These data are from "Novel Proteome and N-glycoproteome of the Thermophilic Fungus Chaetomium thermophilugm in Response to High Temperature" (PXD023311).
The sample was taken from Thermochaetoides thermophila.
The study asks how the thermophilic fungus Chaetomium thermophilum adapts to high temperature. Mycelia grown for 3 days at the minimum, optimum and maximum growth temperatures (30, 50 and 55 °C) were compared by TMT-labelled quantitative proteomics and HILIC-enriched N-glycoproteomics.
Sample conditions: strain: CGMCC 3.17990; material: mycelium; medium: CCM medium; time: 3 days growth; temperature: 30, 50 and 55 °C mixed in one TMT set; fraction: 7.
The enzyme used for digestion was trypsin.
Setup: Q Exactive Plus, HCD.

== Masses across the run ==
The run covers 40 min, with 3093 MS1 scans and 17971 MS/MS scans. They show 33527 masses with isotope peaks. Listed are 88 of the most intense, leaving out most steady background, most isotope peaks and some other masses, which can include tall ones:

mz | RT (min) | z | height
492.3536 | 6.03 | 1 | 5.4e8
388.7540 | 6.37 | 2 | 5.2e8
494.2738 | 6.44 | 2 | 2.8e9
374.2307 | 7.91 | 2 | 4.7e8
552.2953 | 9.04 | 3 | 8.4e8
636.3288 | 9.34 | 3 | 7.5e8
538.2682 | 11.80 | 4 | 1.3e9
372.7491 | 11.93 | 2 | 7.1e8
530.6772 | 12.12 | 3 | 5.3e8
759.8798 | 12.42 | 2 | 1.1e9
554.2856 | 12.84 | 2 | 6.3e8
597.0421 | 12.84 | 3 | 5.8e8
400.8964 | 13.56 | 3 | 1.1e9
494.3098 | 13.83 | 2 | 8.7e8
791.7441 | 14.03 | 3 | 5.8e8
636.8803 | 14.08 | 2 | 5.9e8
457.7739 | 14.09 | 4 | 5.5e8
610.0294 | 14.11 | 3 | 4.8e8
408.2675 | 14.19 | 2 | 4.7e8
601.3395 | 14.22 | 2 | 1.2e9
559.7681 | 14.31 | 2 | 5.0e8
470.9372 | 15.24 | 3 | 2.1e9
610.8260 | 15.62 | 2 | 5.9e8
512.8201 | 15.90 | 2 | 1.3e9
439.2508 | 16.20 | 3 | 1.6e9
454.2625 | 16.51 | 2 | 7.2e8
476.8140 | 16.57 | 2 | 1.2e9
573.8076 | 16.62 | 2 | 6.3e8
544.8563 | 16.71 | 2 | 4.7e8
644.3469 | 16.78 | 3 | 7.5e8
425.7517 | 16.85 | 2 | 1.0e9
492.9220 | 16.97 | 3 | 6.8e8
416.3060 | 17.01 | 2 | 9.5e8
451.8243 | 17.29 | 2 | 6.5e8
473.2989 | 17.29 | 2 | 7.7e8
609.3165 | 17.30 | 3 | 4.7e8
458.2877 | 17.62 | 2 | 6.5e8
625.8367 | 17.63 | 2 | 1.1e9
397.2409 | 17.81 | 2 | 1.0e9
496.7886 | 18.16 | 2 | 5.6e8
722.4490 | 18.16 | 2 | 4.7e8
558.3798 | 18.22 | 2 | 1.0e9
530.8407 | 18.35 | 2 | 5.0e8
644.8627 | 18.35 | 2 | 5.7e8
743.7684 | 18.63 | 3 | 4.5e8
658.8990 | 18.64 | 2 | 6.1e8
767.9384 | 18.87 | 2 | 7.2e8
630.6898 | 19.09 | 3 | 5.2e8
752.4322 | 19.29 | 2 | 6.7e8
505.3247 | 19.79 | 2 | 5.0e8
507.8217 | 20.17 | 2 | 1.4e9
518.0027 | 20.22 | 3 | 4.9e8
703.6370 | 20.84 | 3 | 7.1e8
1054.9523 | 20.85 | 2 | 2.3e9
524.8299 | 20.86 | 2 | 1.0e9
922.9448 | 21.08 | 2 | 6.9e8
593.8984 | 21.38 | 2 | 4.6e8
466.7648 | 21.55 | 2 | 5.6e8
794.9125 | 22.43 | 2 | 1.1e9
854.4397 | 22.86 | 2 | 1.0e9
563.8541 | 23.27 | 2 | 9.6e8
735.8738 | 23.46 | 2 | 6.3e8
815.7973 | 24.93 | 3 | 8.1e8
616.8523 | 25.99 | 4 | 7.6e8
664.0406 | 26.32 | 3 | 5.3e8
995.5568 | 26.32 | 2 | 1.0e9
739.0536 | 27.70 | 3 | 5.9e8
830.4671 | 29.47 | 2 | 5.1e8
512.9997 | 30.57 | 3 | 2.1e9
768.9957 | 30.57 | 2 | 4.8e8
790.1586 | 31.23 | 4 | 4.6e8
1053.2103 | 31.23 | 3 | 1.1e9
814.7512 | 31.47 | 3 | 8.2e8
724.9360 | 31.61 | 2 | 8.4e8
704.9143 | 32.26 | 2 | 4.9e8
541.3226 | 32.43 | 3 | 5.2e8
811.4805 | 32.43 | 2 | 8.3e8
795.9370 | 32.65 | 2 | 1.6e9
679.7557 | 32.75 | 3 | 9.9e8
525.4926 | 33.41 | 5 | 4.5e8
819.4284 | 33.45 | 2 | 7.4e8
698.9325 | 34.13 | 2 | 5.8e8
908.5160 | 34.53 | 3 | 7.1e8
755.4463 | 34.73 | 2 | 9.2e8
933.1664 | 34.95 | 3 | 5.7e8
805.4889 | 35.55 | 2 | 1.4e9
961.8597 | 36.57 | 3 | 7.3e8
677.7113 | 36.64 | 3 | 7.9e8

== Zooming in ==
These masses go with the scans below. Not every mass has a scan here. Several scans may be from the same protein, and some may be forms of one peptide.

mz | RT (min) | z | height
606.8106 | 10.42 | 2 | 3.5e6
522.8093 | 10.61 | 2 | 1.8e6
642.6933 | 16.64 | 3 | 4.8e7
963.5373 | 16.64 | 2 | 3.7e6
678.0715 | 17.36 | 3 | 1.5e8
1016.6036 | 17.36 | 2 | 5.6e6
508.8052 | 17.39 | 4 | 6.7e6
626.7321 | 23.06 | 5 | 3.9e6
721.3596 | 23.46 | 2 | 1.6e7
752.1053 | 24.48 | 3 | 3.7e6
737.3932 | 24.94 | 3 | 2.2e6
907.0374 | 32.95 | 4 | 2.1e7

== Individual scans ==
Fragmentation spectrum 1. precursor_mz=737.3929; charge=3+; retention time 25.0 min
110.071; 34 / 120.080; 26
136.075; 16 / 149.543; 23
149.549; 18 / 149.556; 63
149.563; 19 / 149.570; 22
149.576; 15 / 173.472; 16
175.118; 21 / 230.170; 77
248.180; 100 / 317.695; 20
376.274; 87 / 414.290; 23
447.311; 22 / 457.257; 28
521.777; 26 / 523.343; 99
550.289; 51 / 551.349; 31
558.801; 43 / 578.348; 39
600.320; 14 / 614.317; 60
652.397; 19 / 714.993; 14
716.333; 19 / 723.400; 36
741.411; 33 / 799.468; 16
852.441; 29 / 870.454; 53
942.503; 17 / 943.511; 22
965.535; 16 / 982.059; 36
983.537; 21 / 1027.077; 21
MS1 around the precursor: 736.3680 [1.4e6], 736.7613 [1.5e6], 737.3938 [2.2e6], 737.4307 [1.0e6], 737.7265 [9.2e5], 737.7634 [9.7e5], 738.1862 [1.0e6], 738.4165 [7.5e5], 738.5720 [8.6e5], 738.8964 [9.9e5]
Assignments: 110.071 = immonium H, 120.080 = immonium F, 230.170 = tag ion, 317.695 = b4-H2O(2+), 376.274 = y1, 414.290 = b2, 457.257 = b6(2+), 521.777 = b7(2+), 523.343 = y2, 550.289 = b8(2+), 551.349 = b3, 614.317 = b9(2+), 652.397 = b4, 723.400 = y3-H2O, 741.411 = y3, 799.468 = b5, 852.441 = y4-H2O, 870.454 = y4, 965.535 = y5-H2O, 983.537 = y5
Peptide call: (+229.16)-LAHTFNEGQIEW(+31.99)FK(+229.16) (prob. 0.90)
Protein: Aconitate hydratase, mitochondrial (CTHT_0048840, G0SB45, Chaetomium thermophilum)

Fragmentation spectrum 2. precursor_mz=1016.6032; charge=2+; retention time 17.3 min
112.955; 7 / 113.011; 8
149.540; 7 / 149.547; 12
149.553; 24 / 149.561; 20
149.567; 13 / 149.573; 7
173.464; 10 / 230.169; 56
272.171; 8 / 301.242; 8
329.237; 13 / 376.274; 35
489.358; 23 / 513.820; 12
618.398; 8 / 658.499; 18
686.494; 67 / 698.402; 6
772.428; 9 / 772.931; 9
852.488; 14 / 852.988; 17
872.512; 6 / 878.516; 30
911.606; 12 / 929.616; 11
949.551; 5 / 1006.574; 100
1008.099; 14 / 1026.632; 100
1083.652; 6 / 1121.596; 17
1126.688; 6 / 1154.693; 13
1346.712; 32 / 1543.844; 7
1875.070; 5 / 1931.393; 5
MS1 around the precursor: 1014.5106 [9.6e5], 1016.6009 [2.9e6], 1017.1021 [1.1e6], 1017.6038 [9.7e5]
Assignments: 230.169 = tag ion, 301.242 = a1, 329.237 = b1, 376.274 = y1, 489.358 = y2, 618.398 = y3, 658.499 = a2, 686.494 = b2, 698.402 = internal K(+229.16)PQN(+0.98), 772.428 = b10(2+), 772.931 = b10(2+)+i, 852.488 = y11(2+), 852.988 = y11(2+)+i, 878.516 = y5, 911.606 = b4, 949.551 = y6, 1006.574 = y7, 1026.632 = b5, 1083.652 = b6, 1121.596 = y8, 1126.688 = a7, 1154.693 = b7, 1346.712 = y10, 1543.844 = b10
Peptide call: (+229.16)-VK(+229.16)PQN(+0.98)GAPYEIK(+229.16) (prob. 0.99)
Protein: Aconitate hydratase, mitochondrial (CTHT_0048840, G0SB45, Chaetomium thermophilum)

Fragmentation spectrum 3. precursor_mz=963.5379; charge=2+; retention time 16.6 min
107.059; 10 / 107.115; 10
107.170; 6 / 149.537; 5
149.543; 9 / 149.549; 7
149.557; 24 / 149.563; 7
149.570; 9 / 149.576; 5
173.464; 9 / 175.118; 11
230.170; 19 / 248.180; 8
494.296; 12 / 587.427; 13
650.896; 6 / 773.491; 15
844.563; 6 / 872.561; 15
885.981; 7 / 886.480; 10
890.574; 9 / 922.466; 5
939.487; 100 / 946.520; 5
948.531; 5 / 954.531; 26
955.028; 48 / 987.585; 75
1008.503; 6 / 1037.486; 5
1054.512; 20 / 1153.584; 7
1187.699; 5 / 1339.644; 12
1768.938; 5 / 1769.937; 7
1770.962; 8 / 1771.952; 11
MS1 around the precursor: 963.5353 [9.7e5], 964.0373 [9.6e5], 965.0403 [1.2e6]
Assignments: 175.118 = y1, 230.170 = tag ion, 587.427 = b1, 650.896 = b8(2+), 773.491 = b3, 844.563 = a4, 872.561 = b4, 922.466 = y8-NH3, 939.487 = y8, 954.531 = precursor-H2O(2+), 955.028 = precursor-NH3(2+), 987.585 = b5, 1037.486 = y9-NH3, 1054.512 = y9, 1153.584 = y10, 1187.699 = b7, 1339.644 = y12
Peptide call: (+229.16)-K(+229.16)GEVN(+0.98)SIISSYNR (prob. 0.99)
Protein: Aconitate hydratase, mitochondrial (CTHT_0048840, G0SB45, Chaetomium thermophilum)

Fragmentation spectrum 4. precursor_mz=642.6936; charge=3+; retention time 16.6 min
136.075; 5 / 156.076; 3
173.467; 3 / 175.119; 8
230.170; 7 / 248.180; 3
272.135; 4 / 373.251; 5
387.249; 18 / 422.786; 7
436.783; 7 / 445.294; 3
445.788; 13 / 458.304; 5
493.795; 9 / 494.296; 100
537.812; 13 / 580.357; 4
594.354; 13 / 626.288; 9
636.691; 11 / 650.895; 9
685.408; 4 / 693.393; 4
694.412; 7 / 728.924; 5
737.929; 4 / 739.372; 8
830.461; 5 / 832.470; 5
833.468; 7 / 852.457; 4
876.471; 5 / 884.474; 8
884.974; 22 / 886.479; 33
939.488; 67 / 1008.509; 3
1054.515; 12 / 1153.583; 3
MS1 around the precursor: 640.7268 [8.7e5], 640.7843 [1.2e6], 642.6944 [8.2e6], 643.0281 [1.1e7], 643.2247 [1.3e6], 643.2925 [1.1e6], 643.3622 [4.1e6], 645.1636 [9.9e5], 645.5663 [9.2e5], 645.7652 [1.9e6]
The same neutral mass as scan 3, in a different charge state and at about the same time. Shared peaks include scan 3's b8(2+), y1, y8, y9 and y10.
Assignments: 136.075 = immonium Y, 175.119 = y1, 230.170 = tag ion, 272.135 = y2-NH3, 387.249 = b3(2+), 436.783 = b4(2+), 494.296 = b5(2+), 537.812 = b6(2+), 594.354 = b7(2+), 626.288 = y5, 636.691 = precursor-H2O(3+), 650.895 = b8(2+), 685.408 = b9-H2O(2+), 694.412 = b9(2+), 728.924 = b10-H2O(2+), 737.929 = b10(2+), 739.372 = y6, 852.457 = y7, 939.488 = y8, 1054.515 = y9, 1153.583 = y10
Peptide call: (+229.16)-K(+229.16)GEVN(+0.98)SIISSYNR (prob. 0.99)
Protein: Aconitate hydratase, mitochondrial (CTHT_0048840, G0SB45, Chaetomium thermophilum)

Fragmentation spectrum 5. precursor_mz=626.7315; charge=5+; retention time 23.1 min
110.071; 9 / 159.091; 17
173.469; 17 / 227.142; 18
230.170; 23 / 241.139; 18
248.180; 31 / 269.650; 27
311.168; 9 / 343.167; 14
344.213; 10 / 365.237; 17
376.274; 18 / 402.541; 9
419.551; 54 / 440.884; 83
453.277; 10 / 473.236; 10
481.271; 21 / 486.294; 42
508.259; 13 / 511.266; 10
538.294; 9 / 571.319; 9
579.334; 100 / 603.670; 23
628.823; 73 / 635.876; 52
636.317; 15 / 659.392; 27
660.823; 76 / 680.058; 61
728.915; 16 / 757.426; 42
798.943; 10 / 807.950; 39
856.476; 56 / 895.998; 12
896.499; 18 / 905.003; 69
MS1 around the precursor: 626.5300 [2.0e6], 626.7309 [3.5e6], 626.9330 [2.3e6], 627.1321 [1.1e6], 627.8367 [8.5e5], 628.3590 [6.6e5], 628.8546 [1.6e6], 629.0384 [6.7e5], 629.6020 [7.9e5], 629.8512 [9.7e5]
Assignments: 110.071 = immonium H, 159.091 = immonium W, 230.170 = tag ion, 376.274 = y1, 486.294 = y7(2+), 571.319 = y13(3+), 579.334 = y8(2+), 603.670 = y14(3+), 635.876 = y9(2+), 659.392 = y4, 728.915 = y10(2+), 757.426 = y11(2+), 798.943 = y12-H2O(2+), 807.950 = y12(2+), 856.476 = y13(2+), 895.998 = y14-H2O(2+), 896.499 = y14-H2O(2+)+i, 905.003 = y14(2+)
Peptide call: (+229.16)-RAGGHGM(+15.99)QYDPPTGWLWGVRPGEK(+229.16) as its M+3 isotope (prob. 0.85); alternatively none of these (prob. 0.15)
Protein: DNA replication ATP-dependent helicase/nuclease DNA2 (CTHT_0042860, G0SAN0, Chaetomium thermophilum)

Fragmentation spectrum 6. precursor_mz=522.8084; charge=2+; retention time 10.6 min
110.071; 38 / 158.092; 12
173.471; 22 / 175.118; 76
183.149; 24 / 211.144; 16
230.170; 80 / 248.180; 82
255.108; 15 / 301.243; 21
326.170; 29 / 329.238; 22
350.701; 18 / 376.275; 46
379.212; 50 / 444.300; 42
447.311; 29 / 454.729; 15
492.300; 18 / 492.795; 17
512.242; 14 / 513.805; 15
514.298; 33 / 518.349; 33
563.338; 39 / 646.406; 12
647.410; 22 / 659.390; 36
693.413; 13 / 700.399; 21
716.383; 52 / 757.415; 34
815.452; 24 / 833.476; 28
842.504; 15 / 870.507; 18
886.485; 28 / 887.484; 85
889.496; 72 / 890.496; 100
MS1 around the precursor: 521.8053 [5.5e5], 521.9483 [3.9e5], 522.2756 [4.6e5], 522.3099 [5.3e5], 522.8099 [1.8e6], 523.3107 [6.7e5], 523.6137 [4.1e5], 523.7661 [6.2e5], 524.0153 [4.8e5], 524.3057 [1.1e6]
Assignments: 110.071 = immonium H, 158.092 = y1-NH3, 175.118 = y1, 230.170 = tag ion, 301.243 = a1, 329.238 = b1, 350.701 = b4(2+), 379.212 = b5(2+), 492.300 = b2, 513.805 = precursor-H2O(2+), 514.298 = precursor-NH3(2+), 563.338 = b3, 700.399 = b4, 716.383 = y6, 757.415 = b5, 842.504 = a6, 870.507 = b6
Peptide call: (+229.16)-VYAHGLR (prob. 0.99)
Protein: Aconitate hydratase, mitochondrial (CTHT_0048840, G0SB45, Chaetomium thermophilum)

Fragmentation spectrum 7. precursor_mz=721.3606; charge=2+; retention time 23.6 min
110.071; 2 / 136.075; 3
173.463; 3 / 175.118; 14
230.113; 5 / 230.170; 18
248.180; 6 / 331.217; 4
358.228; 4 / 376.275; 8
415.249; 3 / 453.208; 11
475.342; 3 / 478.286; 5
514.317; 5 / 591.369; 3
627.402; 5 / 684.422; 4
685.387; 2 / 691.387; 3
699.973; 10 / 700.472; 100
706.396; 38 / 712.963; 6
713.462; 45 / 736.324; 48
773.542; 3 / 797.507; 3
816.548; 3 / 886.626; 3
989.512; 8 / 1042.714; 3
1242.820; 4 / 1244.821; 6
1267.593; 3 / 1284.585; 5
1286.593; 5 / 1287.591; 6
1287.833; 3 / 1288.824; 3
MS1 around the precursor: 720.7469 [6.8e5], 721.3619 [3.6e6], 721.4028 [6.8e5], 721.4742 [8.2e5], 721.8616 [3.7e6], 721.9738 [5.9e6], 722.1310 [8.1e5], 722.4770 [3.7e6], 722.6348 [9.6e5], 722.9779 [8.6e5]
Assignments: 136.075 = immonium Y, 175.118 = y1, 230.170 = tag ion, 331.217 = b1, 453.208 = y3, 478.286 = b2, 591.369 = b3, 706.396 = b4, 736.324 = y6, 989.512 = b7, 1267.593 = b9
Peptide call: (+229.16)-TFIDPADYDR (prob. 0.99)
Protein: Aconitate hydratase, mitochondrial (CTHT_0048840, G0SB45, Chaetomium thermophilum)

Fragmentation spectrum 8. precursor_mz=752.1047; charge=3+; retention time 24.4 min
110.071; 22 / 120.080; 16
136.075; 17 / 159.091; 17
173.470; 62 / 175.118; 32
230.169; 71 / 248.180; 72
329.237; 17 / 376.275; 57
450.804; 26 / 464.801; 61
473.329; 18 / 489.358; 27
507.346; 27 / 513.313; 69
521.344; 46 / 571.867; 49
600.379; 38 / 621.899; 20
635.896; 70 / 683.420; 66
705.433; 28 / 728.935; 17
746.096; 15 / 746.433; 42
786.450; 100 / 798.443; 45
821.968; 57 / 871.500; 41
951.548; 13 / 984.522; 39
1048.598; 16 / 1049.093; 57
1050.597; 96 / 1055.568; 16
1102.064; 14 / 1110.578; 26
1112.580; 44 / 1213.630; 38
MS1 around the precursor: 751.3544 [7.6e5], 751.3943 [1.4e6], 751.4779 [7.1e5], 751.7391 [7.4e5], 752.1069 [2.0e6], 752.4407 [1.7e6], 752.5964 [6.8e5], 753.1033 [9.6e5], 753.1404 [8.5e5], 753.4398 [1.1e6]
Assignments: 159.091 = immonium W, 175.118 = y1, 230.169 = tag ion, 329.237 = b1, 464.801 = b4(2+), 513.313 = y5, 521.344 = b5(2+), 571.867 = b6(2+), 600.379 = b7(2+), 635.896 = b8(2+), 683.420 = y7, 728.935 = b9(2+), 746.096 = precursor-H2O(3+), 746.433 = precursor-NH3(3+), 786.450 = b10(2+), 798.443 = y8, 821.968 = b11(2+), 871.500 = b12(2+), 984.522 = y9, 1055.568 = y10, 1112.580 = y11, 1213.630 = y12
Peptide call: (+229.16)-VK(+229.16)NQLTGAWDAVPAVAR (prob. 0.99)
Protein: Aconitate hydratase, mitochondrial (CTHT_0048840, G0SB45, Chaetomium thermophilum)

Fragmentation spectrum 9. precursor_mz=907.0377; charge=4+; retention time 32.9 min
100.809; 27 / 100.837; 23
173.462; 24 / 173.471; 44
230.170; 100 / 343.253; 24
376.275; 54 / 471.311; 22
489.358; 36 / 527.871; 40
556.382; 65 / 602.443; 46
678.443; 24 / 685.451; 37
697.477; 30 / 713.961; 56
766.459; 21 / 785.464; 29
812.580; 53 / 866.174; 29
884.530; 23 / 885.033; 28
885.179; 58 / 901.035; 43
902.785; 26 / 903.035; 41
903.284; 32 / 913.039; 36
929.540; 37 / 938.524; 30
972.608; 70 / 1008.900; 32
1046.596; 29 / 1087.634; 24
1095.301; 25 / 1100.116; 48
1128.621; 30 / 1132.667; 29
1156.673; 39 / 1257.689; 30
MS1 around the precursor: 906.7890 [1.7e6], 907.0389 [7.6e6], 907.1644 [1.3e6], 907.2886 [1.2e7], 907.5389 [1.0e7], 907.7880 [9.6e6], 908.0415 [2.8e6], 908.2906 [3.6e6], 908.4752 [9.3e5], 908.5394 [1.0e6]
Assignments: 230.170 = tag ion, 343.253 = b1, 376.275 = y1, 471.311 = b2, 489.358 = y2, 527.871 = b5(2+), 602.443 = y3, 685.451 = b8(2+), 697.477 = b4, 785.464 = b14(3+), 812.580 = y5, 884.530 = b11(2+), 885.033 = b11(2+)+i, 885.179 = b17(3+), 901.035 = y11(2+), 902.785 = precursor-NH3(4+), 903.035 = precursor-NH3(4+)+i, 903.284 = precursor-NH3(4+)+2i, 913.039 = b12(2+), 929.540 = y12(2+), 938.524 = b18(3+), 972.608 = y6, 1087.634 = y7, 1128.621 = y15(2+)
Peptide call: (+229.16)-LQILK(+229.16)PFAPWDGK(+229.16)D(+57.02)AIDC(+57.02)PILIK(+229.16) (prob. 0.25); alternatively (+229.16)-LQILK(+229.16)PFAPWD(+57.02)GK(+229.16)DAIDC(+57.02)PILIK(+229.16) (prob. 0.25); alternatively none of these (prob. 0.50)
Too few site-determining ions to place the modification firmly.
Protein: Aconitate hydratase, mitochondrial (CTHT_0048840, G0SB45, Chaetomium thermophilum), if the peptide is right

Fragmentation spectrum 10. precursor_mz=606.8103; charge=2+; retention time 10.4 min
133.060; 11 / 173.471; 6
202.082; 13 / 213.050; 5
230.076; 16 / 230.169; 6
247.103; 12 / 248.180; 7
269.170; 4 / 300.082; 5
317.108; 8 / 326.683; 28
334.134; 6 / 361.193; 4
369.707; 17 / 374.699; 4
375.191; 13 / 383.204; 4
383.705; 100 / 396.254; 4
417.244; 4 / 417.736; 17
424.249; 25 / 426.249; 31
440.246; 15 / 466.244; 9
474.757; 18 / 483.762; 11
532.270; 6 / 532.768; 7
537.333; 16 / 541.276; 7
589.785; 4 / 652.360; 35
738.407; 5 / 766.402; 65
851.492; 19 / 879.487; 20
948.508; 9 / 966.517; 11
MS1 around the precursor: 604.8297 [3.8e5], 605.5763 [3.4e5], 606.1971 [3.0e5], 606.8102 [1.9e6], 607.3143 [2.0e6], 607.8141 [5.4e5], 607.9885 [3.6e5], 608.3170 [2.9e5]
Assignments: 133.060 = y1, 202.082 = internal SN, 230.076 = y2-NH3, 230.169 = tag ion, 247.103 = y2, 317.108 = y3-NH3, 326.683 = b4(2+), 334.134 = y3, 374.699 = b5-H2O(2+), 375.191 = b5-NH3(2+), 383.705 = b5(2+), 396.254 = a2, 424.249 = b2, 440.246 = b6(2+), 474.757 = b7-H2O(2+), 483.762 = b7(2+), 532.270 = b8-NH3(2+), 532.768 = b8-NH3(2+)+i, 537.333 = b3, 652.360 = b4, 738.407 = a5, 766.402 = b5, 851.492 = a6, 879.487 = b6, 948.508 = b7-H2O, 966.517 = b7
Peptide call: (+229.16)-GHLDNISNN (prob. 0.99)
Protein: Aconitate hydratase, mitochondrial (CTHT_0048840, G0SB45, Chaetomium thermophilum)

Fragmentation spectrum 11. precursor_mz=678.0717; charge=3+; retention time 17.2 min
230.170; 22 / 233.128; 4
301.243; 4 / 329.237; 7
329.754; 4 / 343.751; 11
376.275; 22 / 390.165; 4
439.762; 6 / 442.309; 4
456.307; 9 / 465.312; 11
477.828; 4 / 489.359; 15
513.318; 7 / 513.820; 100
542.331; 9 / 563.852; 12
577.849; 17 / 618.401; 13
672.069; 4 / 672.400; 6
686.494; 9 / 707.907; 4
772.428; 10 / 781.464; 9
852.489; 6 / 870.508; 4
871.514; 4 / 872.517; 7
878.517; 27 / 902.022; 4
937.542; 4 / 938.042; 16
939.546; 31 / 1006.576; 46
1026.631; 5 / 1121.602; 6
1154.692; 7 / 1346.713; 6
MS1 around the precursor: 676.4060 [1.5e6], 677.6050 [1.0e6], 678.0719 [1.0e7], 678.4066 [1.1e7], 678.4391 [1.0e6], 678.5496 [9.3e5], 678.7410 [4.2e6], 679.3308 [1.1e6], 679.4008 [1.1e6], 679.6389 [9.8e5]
The same neutral mass as scan 2, at another charge and at about the same time. Recurring here: scan 2's y1, y2, y3, y5, y7, y8, y10 and y11(2+).
Assignments: 230.170 = tag ion, 301.243 = a1, 329.237 = b1, 343.751 = b2(2+), 376.275 = y1, 390.165 = internal PYE, 439.762 = y5(2+), 456.307 = b4(2+), 489.359 = y2, 513.820 = b5(2+), 542.331 = b6(2+), 577.849 = b7(2+), 618.401 = y3, 672.069 = precursor-H2O(3+), 672.400 = precursor-NH3(3+), 686.494 = b2, 707.907 = b9(2+), 772.428 = b10(2+), 781.464 = y4, 852.489 = y11(2+), 878.517 = y5, 1006.576 = y7, 1026.631 = b5, 1121.602 = y8, 1154.692 = b7, 1346.713 = y10
Peptide call: (+229.16)-VK(+229.16)PQN(+0.98)GAPYEIK(+229.16) (prob. 0.99)
Protein: Aconitate hydratase, mitochondrial (CTHT_0048840, G0SB45, Chaetomium thermophilum)

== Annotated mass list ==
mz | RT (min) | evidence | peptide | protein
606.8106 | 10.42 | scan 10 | (+229.16)-GHLDNISNN | Aconitate hydratase, mitochondrial (G0SB45)
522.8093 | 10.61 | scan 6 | (+229.16)-VYAHGLR | Aconitate hydratase, mitochondrial (G0SB45)
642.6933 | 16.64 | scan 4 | (+229.16)-K(+229.16)GEVN(+0.98)SIISSYNR | Aconitate hydratase, mitochondrial (G0SB45)
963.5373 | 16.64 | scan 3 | (+229.16)-K(+229.16)GEVN(+0.98)SIISSYNR | Aconitate hydratase, mitochondrial (G0SB45)
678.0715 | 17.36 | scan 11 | (+229.16)-VK(+229.16)PQN(+0.98)GAPYEIK(+229.16) | Aconitate hydratase, mitochondrial (G0SB45)
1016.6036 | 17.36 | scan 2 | (+229.16)-VK(+229.16)PQN(+0.98)GAPYEIK(+229.16) | Aconitate hydratase, mitochondrial (G0SB45)
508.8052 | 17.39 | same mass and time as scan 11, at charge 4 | (+229.16)-VK(+229.16)PQN(+0.98)GAPYEIK(+229.16) | Aconitate hydratase, mitochondrial (G0SB45)
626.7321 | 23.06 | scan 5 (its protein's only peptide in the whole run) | (+229.16)-RAGGHGM(+15.99)QYDPPTGWLWGVRPGEK(+229.16) as its M+3 isotope | DNA replication ATP-dependent helicase/nuclease DNA2 (G0SAN0) (rests on one peptide)
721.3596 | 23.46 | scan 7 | (+229.16)-TFIDPADYDR | Aconitate hydratase, mitochondrial (G0SB45)
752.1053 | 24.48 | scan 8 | (+229.16)-VK(+229.16)NQLTGAWDAVPAVAR | Aconitate hydratase, mitochondrial (G0SB45)
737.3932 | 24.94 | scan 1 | (+229.16)-LAHTFNEGQIEW(+31.99)FK(+229.16) | Aconitate hydratase, mitochondrial (G0SB45)
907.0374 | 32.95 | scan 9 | (+229.16)-LQILK(+229.16)PFAPWDGK(+229.16)D(+57.02)AIDC(+57.02)PILIK(+229.16) (only a guess) | Aconitate hydratase, mitochondrial (G0SB45), if the peptide is right

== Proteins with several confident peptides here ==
- Scans 1, 2, 3, 4, 6, 7, 8, 10 and 11: 7 peptides of Aconitate hydratase, mitochondrial (CTHT_0048840, G0SB45, Chaetomium thermophilum). These scans cover residues 305-311, 446-458, 592-600, 616-632, 692-701 and 725-750 of its 764 residues. Scan 9 may belong here too.